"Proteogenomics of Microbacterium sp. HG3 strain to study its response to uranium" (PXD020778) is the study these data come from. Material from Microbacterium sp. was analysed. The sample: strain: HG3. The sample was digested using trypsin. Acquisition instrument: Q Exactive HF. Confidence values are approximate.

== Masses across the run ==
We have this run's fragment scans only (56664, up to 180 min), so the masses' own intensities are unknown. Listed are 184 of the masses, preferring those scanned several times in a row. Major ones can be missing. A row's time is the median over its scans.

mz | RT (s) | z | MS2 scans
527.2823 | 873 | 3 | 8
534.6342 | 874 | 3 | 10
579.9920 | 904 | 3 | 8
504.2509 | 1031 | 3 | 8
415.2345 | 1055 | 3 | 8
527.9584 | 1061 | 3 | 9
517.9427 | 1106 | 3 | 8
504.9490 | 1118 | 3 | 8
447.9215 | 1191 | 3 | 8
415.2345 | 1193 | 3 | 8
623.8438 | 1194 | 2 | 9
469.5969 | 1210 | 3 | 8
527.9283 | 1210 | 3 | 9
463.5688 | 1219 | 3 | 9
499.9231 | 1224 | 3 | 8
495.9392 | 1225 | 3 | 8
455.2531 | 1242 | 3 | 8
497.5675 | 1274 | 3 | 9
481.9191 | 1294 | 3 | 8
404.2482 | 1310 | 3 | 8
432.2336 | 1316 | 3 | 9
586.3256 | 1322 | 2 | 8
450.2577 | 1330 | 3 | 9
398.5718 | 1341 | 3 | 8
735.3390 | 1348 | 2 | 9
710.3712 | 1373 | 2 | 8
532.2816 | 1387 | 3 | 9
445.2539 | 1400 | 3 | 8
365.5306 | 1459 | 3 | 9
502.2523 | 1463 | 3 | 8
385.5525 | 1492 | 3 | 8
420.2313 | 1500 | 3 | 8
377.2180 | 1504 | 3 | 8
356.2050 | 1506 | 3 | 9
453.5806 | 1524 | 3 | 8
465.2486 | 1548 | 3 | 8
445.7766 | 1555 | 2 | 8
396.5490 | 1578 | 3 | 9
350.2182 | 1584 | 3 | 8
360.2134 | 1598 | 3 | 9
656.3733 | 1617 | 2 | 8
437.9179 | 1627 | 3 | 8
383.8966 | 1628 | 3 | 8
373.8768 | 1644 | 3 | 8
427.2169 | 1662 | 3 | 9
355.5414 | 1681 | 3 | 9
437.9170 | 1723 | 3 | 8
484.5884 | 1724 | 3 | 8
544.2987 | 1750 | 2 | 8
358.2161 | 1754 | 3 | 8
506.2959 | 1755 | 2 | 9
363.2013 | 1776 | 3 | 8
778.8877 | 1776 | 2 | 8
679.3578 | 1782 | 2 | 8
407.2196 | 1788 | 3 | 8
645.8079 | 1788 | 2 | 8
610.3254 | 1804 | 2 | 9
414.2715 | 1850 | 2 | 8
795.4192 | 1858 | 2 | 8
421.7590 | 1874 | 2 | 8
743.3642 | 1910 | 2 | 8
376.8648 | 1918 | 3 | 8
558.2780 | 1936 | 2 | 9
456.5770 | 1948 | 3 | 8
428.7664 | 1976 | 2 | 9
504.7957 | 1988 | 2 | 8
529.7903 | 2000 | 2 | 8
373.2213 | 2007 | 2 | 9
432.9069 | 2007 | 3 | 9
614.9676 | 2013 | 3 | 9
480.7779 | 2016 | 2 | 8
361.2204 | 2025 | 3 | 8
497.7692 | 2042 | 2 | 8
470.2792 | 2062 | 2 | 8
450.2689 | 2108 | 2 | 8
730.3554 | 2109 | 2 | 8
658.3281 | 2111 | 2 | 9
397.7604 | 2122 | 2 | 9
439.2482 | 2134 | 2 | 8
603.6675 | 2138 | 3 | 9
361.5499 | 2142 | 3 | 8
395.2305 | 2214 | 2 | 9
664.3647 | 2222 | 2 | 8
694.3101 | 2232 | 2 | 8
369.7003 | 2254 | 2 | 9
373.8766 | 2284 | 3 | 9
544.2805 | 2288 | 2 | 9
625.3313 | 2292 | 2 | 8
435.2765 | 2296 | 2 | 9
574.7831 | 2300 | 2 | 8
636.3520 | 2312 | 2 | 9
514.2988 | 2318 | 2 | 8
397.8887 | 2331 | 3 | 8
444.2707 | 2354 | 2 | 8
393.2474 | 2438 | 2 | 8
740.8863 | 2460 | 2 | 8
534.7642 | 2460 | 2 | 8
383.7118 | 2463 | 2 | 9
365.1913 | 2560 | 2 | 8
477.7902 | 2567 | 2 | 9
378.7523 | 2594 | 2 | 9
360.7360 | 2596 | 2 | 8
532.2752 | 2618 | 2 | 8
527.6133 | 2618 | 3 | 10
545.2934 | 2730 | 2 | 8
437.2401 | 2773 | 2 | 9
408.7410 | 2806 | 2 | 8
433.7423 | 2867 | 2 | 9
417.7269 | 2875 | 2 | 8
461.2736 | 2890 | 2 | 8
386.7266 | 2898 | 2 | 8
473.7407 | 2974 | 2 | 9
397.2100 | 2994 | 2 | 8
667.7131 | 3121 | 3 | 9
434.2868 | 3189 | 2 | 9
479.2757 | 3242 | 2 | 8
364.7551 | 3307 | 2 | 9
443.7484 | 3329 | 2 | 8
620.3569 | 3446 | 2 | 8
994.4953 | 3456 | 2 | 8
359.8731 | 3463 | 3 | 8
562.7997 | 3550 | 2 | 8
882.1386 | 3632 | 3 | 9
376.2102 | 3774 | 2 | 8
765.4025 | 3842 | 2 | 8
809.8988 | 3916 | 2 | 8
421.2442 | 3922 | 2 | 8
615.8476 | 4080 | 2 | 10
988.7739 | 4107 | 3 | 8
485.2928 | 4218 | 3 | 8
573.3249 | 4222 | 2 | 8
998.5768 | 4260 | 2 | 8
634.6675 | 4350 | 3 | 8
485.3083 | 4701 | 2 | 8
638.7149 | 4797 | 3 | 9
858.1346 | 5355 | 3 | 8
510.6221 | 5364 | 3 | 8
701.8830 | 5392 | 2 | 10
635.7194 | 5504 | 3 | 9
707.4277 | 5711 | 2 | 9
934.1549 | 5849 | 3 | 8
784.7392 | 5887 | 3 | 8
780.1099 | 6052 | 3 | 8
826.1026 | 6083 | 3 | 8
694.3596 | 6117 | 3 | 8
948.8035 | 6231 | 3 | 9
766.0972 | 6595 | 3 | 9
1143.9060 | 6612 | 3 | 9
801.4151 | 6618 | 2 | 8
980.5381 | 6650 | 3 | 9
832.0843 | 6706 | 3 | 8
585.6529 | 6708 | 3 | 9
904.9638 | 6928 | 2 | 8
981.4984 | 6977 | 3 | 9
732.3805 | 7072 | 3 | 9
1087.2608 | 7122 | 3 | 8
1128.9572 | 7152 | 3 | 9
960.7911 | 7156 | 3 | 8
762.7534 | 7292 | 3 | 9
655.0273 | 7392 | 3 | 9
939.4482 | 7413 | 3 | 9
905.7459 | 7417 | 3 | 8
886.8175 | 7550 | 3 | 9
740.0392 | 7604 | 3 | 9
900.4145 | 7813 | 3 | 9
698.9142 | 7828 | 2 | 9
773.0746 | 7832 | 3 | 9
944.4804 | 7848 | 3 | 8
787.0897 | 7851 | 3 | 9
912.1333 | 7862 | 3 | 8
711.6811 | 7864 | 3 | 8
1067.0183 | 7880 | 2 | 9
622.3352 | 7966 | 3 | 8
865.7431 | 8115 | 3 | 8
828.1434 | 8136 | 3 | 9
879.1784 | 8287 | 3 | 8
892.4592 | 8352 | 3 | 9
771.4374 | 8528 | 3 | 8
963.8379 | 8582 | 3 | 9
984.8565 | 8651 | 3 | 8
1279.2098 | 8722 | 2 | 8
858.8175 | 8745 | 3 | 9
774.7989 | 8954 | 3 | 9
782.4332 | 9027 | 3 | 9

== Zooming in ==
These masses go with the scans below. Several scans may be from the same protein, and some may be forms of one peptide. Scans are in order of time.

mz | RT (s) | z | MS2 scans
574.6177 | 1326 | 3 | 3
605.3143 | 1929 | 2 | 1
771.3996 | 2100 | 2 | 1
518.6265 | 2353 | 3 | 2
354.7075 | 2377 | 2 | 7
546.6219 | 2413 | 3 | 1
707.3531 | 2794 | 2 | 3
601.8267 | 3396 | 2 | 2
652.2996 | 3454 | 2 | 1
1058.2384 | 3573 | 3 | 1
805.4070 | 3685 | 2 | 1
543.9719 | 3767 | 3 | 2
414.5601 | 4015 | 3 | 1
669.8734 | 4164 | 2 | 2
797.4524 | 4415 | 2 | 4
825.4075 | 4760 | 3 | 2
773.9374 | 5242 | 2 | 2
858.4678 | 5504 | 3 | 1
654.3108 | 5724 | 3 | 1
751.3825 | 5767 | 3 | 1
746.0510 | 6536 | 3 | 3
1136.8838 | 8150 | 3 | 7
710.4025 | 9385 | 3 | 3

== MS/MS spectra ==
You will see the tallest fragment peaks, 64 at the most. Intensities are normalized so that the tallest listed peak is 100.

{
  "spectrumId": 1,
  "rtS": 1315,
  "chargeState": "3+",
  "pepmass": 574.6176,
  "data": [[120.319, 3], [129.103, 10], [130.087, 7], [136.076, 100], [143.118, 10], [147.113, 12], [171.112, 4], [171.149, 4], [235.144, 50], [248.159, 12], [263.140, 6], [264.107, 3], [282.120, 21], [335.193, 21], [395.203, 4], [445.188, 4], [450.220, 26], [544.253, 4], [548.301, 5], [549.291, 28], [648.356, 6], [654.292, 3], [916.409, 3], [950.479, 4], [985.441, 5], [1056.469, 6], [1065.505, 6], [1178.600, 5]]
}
Peptide matches: unknown

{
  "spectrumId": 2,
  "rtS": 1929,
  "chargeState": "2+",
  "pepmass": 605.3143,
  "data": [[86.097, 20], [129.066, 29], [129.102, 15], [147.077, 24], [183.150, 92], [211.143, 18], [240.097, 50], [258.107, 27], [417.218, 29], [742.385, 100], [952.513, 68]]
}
Peptide matches:
#1 EQPLPIDGQGR [90%]
Annotated peaks:
immonium L/I	86.097
int. PL-CO	183.150
int. PL	211.143
b2-H2O	240.097
b2	258.107
y4	417.218
y7	742.385
y9	952.513

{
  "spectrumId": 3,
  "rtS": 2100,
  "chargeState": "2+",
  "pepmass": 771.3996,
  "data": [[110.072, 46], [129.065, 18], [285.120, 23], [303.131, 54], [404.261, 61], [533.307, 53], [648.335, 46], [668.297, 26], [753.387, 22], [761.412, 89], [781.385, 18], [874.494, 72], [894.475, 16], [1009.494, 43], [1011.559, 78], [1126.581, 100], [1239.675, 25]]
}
Peptide matches:
#1 SSQIDHLLDETRK [99%]
Annotated peaks:
immonium H	110.072
b3-H2O	285.120
b3	303.131
y3	404.261
y4	533.307
y5	648.335
b6	668.297
a7	753.387
y6	761.412
b7	781.385
y7	874.494
b8	894.475
b9	1009.494
y8	1011.559
y9	1126.581
y10	1239.675

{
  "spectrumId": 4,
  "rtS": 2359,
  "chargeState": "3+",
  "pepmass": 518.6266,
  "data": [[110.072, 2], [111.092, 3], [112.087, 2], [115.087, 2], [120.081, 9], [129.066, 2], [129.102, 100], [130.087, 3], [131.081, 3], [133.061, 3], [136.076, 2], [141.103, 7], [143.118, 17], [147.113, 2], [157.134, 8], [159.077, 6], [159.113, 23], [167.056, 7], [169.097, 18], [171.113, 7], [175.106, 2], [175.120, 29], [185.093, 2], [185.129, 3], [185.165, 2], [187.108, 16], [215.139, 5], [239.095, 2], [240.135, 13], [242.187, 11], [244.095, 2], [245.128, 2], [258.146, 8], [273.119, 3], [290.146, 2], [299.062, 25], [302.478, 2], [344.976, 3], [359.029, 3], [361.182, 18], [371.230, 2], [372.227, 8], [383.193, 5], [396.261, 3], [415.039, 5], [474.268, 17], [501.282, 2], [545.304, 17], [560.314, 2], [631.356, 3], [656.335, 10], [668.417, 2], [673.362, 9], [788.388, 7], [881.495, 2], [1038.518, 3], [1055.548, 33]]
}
Peptide matches:
#1 VSALKPAVDQALADR [99%]
Annotated peaks:
immonium R-NH3	112.087
int. SA-CO	131.081
int. AV-CO	143.118
int. AL-CO	157.134
int. SA	159.077
a2	159.113
b2-H2O	169.097
int. AV	171.113
y1	175.120
int. AL	185.129
b2	187.108
b3-H2O	240.135
int. LK	242.187
int. DQ	244.095
b3	258.146
y2-NH3	273.119
y2	290.146
y3	361.182
b4	371.230
int. PAVD	383.193
int. KPAV	396.261
y4	474.268
y5	545.304
y6-NH3	656.335
y6	673.362
y7	788.388
y10-NH3	1038.518
y10	1055.548

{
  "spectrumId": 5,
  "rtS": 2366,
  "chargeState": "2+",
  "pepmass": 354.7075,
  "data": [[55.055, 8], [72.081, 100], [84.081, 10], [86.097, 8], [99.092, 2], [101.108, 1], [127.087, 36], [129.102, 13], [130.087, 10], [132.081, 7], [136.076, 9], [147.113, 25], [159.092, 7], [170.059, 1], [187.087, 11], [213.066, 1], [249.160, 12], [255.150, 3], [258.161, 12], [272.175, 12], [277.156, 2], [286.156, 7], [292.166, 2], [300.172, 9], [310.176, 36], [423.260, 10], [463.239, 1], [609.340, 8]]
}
Peptide matches: no peptide assigned

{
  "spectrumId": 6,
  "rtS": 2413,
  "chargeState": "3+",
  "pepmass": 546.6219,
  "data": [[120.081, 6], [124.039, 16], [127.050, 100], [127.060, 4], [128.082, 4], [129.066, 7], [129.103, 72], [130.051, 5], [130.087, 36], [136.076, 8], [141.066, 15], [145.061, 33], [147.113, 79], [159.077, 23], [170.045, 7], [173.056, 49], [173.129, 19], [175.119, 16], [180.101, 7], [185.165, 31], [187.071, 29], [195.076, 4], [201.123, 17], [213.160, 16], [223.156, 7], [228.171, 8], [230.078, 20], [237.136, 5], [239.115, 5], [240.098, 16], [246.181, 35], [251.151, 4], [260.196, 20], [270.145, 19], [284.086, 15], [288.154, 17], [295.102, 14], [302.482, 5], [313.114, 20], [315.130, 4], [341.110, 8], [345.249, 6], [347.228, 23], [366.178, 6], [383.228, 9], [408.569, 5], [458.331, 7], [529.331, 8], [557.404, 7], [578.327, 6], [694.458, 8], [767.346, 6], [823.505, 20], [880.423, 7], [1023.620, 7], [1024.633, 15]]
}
Peptide matches:
#1 GDGEQQTVEHVLVVK [99%]
Annotated peaks:
y1-H2O	129.103
y1-NH3	130.087
a2	145.061
y1	147.113
b2	173.056
y3++	173.129
y2-H2O	228.171
b3	230.078
y2	246.181
int. GEQ	315.130
b4-H2O	341.110
y3	345.249
int. VEH	366.178
y4	458.331
y5	557.404
y6	694.458
y7	823.505
y9	1023.620

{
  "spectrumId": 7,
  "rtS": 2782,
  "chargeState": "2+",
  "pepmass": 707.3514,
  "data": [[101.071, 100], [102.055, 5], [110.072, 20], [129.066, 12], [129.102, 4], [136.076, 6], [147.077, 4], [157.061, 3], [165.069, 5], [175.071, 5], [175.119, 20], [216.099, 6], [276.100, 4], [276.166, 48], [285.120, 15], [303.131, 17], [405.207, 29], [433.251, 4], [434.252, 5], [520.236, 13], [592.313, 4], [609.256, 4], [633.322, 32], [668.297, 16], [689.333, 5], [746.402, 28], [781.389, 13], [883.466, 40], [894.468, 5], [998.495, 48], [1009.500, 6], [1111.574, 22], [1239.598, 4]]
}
Against scan 3, the neutral mass is about 128.10 Da lighter. Shared peaks include that scan's b3, b6, b7, b8 and b9. Shifted by that mass: scan 3's y3 to 276.166 (y2 here), y4 to 405.207 (y3 here), y5 to 520.236 (y4 here), y6 to 633.322 (y5 here), y7 to 746.402 (y6 here).
Peptide matches:
#1 SSQIDHLLDETR [99%]
Annotated peaks:
immonium Q	101.071
immonium E	102.055
immonium H	110.072
a2	147.077
b2-H2O	157.061
b2	175.071
y1	175.119
int. SQ	216.099
y2	276.166
b3-H2O	285.120
b3	303.131
y3	405.207
y4	520.236
y5	633.322
b6	668.297
y6	746.402
b7	781.389
y7	883.466
b8	894.468
y8	998.495
b9	1009.500
y9	1111.574
b11	1239.598

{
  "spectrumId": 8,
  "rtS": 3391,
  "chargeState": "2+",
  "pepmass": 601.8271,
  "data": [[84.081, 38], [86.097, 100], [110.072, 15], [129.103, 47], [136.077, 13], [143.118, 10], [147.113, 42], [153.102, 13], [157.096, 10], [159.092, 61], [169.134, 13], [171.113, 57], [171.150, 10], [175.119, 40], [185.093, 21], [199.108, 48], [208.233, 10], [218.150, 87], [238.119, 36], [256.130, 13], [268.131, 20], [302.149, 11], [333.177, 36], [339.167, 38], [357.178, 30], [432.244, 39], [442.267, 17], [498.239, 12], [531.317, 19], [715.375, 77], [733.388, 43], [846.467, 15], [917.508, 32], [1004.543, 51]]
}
Peptide matches:
#1 VADALRVSSER [98%]
Annotated peaks:
immonium L/I	86.097
a2	143.118
b2-H2O	153.102
b2	171.113
y1	175.119
b3-H2O	268.131
b4-H2O	339.167
b4	357.178
y6-H2O	715.375
y6	733.388
y7	846.467
y8	917.508

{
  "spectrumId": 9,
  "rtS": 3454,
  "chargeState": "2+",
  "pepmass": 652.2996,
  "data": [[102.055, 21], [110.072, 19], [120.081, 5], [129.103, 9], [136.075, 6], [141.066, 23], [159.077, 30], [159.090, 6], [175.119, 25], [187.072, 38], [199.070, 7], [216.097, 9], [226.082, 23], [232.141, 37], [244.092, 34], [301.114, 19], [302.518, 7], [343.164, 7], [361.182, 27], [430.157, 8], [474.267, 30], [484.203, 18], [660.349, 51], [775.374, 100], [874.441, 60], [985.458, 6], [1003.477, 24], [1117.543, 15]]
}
Peptide matches:
#1 GENEVDWIEGR [99%]
Annotated peaks:
immonium E	102.055
a2	159.077
immonium W	159.090
y1	175.119
b2	187.072
int. EN-CO	216.097
int. EN-H2O	226.082
y2	232.141
int. EN	244.092
b3	301.114
y3	361.182
b4	430.157
y4	474.267
y5	660.349
y6	775.374
y7	874.441
y8	1003.477

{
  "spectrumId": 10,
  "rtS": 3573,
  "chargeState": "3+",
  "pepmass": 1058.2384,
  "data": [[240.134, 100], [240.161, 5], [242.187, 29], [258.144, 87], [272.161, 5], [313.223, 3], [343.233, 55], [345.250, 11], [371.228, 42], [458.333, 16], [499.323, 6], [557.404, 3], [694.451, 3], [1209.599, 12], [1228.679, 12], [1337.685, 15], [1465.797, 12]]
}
Against scan 6, this peptide measures about 1534.85 Da heavier. Recurring here: that scan's y3, y4 and y5.
Peptide matches:
#1 VSALKPAVDQALADRGDGEQQTVEHVLVVK [90%]
Annotated peaks:
b3-H2O	240.134
int. LK	242.187
b3	258.144
int. SAL	272.161
int. ALK	313.223
a4	343.233
y3	345.250
b4	371.228
y4	458.333
b5	499.323
y5	557.404
y25++	1337.685
y13	1465.797

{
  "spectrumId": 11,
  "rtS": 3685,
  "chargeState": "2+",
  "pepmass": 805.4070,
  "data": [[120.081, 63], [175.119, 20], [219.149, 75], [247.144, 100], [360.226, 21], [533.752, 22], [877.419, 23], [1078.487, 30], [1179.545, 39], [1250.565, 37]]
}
Peptide matches:
#1 VFLATNSAWGESATR [90%]
Annotated peaks:
immonium F	120.081
y1	175.119
a2	219.149
b2	247.144
b3	360.226
y8	877.419
y10	1078.487
y11	1179.545
y12	1250.565

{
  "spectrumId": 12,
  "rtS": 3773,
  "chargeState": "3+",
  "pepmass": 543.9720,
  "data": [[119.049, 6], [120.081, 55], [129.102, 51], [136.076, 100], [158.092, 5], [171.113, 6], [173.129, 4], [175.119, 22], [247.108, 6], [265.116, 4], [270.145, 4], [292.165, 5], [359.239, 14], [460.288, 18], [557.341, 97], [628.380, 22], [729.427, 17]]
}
Peptide matches:
#1 YKVSIFYTAPTAIR [99%]
Annotated peaks:
immonium F	120.081
immonium Y	136.076
y1-NH3	158.092
y1	175.119
int. YT-H2O	247.108
int. YT	265.116
int. TAP	270.145
b2	292.165
y3	359.239
y4	460.288
y5	557.341
y6	628.380
y7	729.427

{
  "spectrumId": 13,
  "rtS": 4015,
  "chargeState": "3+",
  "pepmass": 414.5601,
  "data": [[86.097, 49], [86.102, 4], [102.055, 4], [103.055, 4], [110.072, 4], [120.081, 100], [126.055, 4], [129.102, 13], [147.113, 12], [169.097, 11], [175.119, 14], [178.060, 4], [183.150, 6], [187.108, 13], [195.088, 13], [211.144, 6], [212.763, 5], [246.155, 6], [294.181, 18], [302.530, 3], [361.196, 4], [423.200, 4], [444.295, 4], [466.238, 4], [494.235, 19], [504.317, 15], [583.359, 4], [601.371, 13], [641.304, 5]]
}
Peptide matches:
#1 GHLDAFPPIFK [99%]
Annotated peaks:
immonium L/I	86.097
immonium H	110.072
immonium F	120.081
y1-H2O	129.102
y1	147.113
int. PI-CO	183.150
b2	195.088
int. PI	211.144
y2	294.181
b4	423.200
a5	466.238
b5	494.235
y4	504.317
y5	601.371
b6	641.304

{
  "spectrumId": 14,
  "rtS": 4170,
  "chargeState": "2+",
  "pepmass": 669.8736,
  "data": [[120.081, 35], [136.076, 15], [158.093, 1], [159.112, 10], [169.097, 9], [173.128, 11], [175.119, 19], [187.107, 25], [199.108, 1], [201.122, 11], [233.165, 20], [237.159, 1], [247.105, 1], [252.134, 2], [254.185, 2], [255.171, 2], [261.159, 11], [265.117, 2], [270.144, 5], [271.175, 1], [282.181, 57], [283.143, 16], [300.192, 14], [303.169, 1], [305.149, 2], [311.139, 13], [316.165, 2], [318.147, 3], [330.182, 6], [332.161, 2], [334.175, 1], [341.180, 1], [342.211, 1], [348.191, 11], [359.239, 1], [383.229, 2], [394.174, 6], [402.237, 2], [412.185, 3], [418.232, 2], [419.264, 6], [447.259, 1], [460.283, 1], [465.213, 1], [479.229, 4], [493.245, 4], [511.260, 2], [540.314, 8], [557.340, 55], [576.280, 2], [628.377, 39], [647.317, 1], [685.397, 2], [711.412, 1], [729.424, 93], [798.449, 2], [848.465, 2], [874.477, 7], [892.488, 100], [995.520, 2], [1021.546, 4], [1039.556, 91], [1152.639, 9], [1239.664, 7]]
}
Relative to scan 12, the neutral mass is about 291.16 Da lighter. The peaks in common include that scan's y1, y3, y4, y5, y6 and y7.
Peptide matches:
#1 VSIFYTAPTAIR [99%]
Annotated peaks:
immonium F	120.081
immonium Y	136.076
y1-NH3	158.093
a2	159.112
b2-H2O	169.097
int. SI-CO	173.128
y1	175.119
b2	187.107
int. PT	199.108
int. SI	201.122
int. IF-CO	233.165
int. YT-H2O	247.105
int. TAP-H2O	252.134
int. IF	261.159
int. YT	265.117
int. TAP	270.144
y2-NH3	271.175
b3-H2O	282.181
int. FY-CO	283.143
b3	300.192
int. FY	311.139
int. SIF-H2O	330.182
int. APTA	341.180
y3-NH3	342.211
int. SIF	348.191
y3	359.239
int. PTAI	383.229
int. FYT-H2O	394.174
int. FYT	412.185
a4	419.264
b4	447.259
y4	460.283
y5-NH3	540.314
y5	557.340
y6	628.377
y7-H2O	711.412
y7	729.424
y8-H2O	874.477
y8	892.488
y9-H2O	1021.546
y9	1039.556
y10	1152.639
y11	1239.664

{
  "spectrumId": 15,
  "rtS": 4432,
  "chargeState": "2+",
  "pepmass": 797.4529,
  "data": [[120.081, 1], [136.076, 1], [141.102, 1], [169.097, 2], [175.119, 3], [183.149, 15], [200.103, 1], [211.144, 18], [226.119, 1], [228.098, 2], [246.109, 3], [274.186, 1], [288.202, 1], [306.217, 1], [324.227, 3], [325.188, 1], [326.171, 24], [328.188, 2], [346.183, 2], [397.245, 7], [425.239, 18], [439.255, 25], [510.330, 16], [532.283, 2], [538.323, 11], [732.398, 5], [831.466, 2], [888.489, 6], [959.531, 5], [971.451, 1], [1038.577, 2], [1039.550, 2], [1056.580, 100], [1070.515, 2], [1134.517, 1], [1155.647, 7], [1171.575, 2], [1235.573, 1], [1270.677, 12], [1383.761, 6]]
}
Peptide matches:
#1 LPIDVPAGVTVSVNGR [99%]
Annotated peaks:
int. PA-CO	141.102
int. PA	169.097
y1	175.119
a2	183.149
b2	211.144
int. PAG	226.119
b3-H2O	306.217
b3	324.227
int. VPAG	325.188
int. PID	326.171
int. IDV	328.188
y3	346.183
int. PIDV	425.239
b4	439.255
a5	510.330
y5	532.283
b5	538.323
y7	732.398
y8	831.466
y9	888.489
y10	959.531
y11-H2O	1038.577
y11-NH3	1039.550
y11	1056.580
y12	1155.647
y13	1270.677
y14	1383.761

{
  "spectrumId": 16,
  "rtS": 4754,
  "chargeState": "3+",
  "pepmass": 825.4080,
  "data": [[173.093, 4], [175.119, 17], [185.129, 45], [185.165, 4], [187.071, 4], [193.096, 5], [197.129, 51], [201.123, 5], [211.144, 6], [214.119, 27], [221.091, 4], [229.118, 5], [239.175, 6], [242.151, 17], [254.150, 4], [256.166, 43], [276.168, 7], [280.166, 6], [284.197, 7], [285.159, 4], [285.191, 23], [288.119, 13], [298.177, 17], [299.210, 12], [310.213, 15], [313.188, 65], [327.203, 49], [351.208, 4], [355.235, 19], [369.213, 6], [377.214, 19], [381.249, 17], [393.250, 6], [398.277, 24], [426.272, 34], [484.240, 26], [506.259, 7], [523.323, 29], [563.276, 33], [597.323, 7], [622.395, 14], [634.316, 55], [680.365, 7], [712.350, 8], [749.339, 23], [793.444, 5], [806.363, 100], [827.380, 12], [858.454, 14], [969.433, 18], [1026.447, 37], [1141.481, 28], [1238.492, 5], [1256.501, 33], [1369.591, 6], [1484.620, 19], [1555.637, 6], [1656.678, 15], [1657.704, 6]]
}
Peptide matches:
#1 IAAAVPVPVTADLDDGYGDAGETTR [99%]
Annotated peaks:
int. TA	173.093
y1	175.119
b2	185.129
int. AD	187.071
int. GY-CO	193.096
int. VP	197.129
int. VT	201.123
int. AAA	214.119
int. GY	221.091
int. DL	229.118
int. AAV	242.151
b3	256.166
y2	276.168
int. PVT-H2O	280.166
int. TAD	288.119
int. PVT	298.177
a4	299.210
int. AAAV	313.188
b4	327.203
int. PVTA	369.213
y3	377.214
int. VPVP	393.250
a5	398.277
b5	426.272
int. PVTAD	484.240
y4	506.259
b6	523.323
y5	563.276
int. PVTADL	597.323
b7	622.395
y6	634.316
y7	749.339
y8	806.363
y9	969.433
y10	1026.447
y11	1141.481
y12-H2O	1238.492
y12	1256.501
y13	1369.591
y14	1484.620
y15	1555.637
y16	1656.678

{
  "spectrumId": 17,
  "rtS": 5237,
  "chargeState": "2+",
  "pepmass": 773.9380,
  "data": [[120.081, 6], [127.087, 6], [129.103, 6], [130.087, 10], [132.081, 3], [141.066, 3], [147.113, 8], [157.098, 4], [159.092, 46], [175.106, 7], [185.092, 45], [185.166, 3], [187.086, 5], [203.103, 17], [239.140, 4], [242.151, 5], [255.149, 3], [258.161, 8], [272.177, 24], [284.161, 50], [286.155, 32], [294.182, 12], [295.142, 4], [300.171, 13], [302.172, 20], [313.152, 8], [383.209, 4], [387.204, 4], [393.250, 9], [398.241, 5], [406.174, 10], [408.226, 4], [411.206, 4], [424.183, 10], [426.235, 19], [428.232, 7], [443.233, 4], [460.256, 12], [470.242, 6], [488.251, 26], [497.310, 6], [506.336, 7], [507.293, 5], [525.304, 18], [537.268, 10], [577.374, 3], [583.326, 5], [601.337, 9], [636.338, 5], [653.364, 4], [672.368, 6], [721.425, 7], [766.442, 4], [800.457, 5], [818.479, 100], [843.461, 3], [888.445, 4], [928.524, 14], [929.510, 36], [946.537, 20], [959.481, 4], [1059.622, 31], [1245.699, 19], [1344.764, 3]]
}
Peptide matches:
#1 TTVWIQPGSALVFK [99%]
Annotated peaks:
immonium F	120.081
y1-H2O	129.103
y1-NH3	130.087
y1	147.113
immonium W	159.092
a2	175.106
b2-H2O	185.092
b2	203.103
int. IQ	242.151
int. VW-CO	258.161
int. WI-CO	272.177
b3-H2O	284.161
int. VW	286.155
y2	294.182
int. WI	300.171
b3	302.172
int. PGSA	313.152
int. TVW	387.204
y3	393.250
int. PGSAL	426.235
int. WIQ	428.232
a4	460.256
b4-H2O	470.242
b4	488.251
y4	506.336
int. PGSALV	525.304
y5	577.374
b5-H2O	583.326
b5	601.337
y7	721.425
y8	818.479
y9-H2O	928.524
y9-NH3	929.510
y9	946.537
y10	1059.622
y11	1245.699
y12	1344.764

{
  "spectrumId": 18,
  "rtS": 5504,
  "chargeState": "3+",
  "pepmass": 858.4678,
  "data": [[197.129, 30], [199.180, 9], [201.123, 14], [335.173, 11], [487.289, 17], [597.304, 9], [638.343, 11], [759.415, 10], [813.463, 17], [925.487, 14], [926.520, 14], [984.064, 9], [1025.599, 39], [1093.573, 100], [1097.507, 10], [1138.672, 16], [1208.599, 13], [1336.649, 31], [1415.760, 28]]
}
Peptide matches:
#1 SKGITPGIATVLVGADPASQLYVGMK [90%]
Annotated peaks:
int. TV	201.123
y3	335.173
b5	487.289
y5	597.304
y8	925.487
b10	926.520
b11	1025.599
y10	1093.573
b12	1138.672
y11	1208.599
y13	1336.649

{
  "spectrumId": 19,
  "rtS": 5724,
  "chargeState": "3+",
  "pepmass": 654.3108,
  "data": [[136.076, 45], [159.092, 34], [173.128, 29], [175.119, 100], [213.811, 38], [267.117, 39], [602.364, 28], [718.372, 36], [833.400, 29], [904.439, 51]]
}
Peptide matches:
#1 MYQFWLSTADSDVIER [90%]
Annotated peaks:
immonium Y	136.076
immonium W	159.092
y1	175.119
a2	267.117
y6	718.372
y7	833.400
y8	904.439

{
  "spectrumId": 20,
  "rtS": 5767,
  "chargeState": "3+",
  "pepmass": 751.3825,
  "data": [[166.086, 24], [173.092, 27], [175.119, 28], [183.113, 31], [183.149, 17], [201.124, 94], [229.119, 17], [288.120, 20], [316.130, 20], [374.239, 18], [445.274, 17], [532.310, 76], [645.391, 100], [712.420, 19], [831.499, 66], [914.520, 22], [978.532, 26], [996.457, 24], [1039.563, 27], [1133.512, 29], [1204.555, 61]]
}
Peptide matches:
#1 EVGDTTTLADTAVM[Oxidation]SVISAQVK [90%]
Annotated peaks:
int. TA	173.092
a2	201.124
b2	229.119
int. ADT	288.120
y3	374.239
y4	445.274
y5	532.310
y6	645.391
y8	831.499
y9	978.532

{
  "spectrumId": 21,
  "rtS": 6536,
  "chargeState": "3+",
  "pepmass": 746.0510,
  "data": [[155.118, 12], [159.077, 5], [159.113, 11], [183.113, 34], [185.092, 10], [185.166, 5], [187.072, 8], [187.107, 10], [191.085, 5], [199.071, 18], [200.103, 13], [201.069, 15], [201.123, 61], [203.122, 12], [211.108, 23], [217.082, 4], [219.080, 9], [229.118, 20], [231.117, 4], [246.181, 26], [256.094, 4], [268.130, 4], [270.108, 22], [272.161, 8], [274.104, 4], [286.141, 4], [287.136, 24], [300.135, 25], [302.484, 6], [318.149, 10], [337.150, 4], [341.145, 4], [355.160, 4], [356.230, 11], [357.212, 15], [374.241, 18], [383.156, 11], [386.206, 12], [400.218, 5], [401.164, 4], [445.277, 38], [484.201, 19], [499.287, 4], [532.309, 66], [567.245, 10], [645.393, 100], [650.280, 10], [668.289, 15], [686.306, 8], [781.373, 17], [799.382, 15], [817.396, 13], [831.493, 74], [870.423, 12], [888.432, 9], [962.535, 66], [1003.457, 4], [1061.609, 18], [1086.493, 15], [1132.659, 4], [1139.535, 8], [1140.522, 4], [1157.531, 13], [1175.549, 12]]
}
Relative to scan 20, this peptide measures about 15.99 Da lighter. The peaks in common include that scan's b2, y3, y4, y5, y6 and y8. Moved by the same mass: that scan's y9 to 962.535.
Peptide matches:
#1 EVGDTTTLADTAVMSVISAQVK [99%]
Annotated peaks:
int. SA	159.077
int. SV-CO	159.113
int. AD	187.072
int. SV	187.107
int. MS-CO	191.085
int. DT-H2O	199.071
int. AQ	200.103
int. MS-H2O	201.069
a2	201.123
int. VM-CO	203.122
b2-H2O	211.108
int. DT	217.082
int. MS	219.080
b2	229.118
int. VM	231.117
y2	246.181
int. GDT-H2O	256.094
b3-H2O	268.130
int. TAV	272.161
int. GDT	274.104
b3	286.141
int. SAQ	287.136
int. VMS	318.149
y3-H2O	356.230
y3-NH3	357.212
y3	374.241
b4-H2O	383.156
int. SAQV	386.206
int. ISAQ	400.218
b4	401.164
y4	445.277
b5-H2O	484.201
y5	532.309
y6	645.393
b7-H2O	686.306
b8-H2O	799.382
b8	817.396
y8	831.493
b9-H2O	870.423
b9	888.432
y9	962.535
b10	1003.457
y10	1061.609
b11-H2O	1086.493
b12-H2O	1157.531
b12	1175.549

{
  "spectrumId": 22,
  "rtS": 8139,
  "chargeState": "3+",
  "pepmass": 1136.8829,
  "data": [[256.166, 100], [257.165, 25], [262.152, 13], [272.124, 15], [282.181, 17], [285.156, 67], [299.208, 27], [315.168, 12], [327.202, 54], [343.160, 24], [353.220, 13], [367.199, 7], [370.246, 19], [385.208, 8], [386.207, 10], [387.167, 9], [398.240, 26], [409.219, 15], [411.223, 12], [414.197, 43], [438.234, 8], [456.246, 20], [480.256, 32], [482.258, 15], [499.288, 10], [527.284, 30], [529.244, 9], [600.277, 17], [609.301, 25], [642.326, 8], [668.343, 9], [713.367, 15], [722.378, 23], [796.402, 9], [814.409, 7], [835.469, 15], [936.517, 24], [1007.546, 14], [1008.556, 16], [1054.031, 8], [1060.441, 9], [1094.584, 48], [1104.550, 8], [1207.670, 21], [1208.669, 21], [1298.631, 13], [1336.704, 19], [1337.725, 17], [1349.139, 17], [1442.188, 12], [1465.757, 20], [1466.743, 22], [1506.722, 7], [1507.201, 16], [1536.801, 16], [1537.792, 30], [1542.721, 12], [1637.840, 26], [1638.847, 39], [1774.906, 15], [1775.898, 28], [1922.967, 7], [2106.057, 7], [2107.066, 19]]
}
Peptide matches:
#1 IAAAAEWTGDTDTPSFHTAEEISATLLEAFSR [99%]
Annotated peaks:
b3	256.166
y2	262.152
int. AAE	272.124
int. AAAA	285.156
a4	299.208
b4	327.202
int. AAAE	343.160
a5	370.246
int. AEW	387.167
b5	398.240
y3	409.219
y4	480.256
a6	499.288
b6	527.284
y5	609.301
b7	713.367
y6	722.378
b8-H2O	796.402
b8	814.409
y7	835.469
y8	936.517
y9	1007.546
y9 M+1	1008.556
y10	1094.584
y11	1207.670
y11 M+1	1208.669
y12	1336.704
y13	1465.757
y14	1536.801
y15	1637.840
y15 M+1	1638.847
y16	1774.906
y16 M+1	1775.898
y19	2106.057

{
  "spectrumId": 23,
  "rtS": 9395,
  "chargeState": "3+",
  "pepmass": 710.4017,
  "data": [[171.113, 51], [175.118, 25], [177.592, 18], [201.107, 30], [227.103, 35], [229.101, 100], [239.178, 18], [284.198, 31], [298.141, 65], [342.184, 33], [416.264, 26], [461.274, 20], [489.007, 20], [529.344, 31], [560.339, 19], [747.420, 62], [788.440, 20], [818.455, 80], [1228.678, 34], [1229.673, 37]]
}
Peptide matches:
#1 VAIYLPMIPEAIASMLAVAR [75%]
#2 VALYLPMIPEAIASMLAVAR [25%]
Mass alone cannot separate the I and L versions.
Annotated peaks (best match):
b2	171.113
y1	175.118
int. PM-CO	201.107
int. PE	227.103
int. PM	229.101
b3	284.198
int. PEA	298.141
int. LPM	342.184
y4	416.264
int. AIYL	461.274
y5	529.344
b5	560.339
y7	747.420
b7	788.440
y8	818.455
y12	1228.678
y12 M+1	1229.673

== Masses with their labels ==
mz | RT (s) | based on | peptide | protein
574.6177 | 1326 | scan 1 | unknown | -
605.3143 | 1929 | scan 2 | EQPLPIDGQGR | -
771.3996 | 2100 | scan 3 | SSQIDHLLDETRK | acs
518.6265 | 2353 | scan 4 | VSALKPAVDQALADR | acs
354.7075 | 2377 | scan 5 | unknown | -
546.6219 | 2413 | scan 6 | GDGEQQTVEHVLVVK | acs
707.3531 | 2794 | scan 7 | SSQIDHLLDETR | acs
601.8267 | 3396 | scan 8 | VADALRVSSER | -
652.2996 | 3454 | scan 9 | GENEVDWIEGR | -
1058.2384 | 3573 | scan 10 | VSALKPAVDQALADRGDGEQQTVEHVLVVK | acs
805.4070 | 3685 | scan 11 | VFLATNSAWGESATR | -
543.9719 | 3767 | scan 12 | YKVSIFYTAPTAIR | acs
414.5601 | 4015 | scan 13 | GHLDAFPPIFK | -
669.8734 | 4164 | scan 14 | VSIFYTAPTAIR | acs
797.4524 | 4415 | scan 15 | LPIDVPAGVTVSVNGR | -
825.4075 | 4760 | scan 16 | IAAAVPVPVTADLDDGYGDAGETTR | -
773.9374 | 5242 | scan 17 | TTVWIQPGSALVFK | -
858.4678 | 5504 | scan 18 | SKGITPGIATVLVGADPASQLYVGMK | -
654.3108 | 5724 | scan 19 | MYQFWLSTADSDVIER | -
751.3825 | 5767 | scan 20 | EVGDTTTLADTAVM[Oxidation]SVISAQVK | a variant or close relative of acs
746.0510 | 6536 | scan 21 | EVGDTTTLADTAVMSVISAQVK | a variant or close relative of acs
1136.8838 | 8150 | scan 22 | IAAAAEWTGDTDTPSFHTAEEISATLLEAFSR | -
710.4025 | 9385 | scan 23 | VAIYLPMIPEAIASMLAVAR (I or L uncertain) | acs

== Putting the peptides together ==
- Scans 3, 4, 6, 7, 10, 12, 14, 20, 21 and 23: 9 peptides of Acetyl-coenzyme A synthetase (acs, A0AAJ5V8X6, Microbacterium maritypicum) or of its close relatives.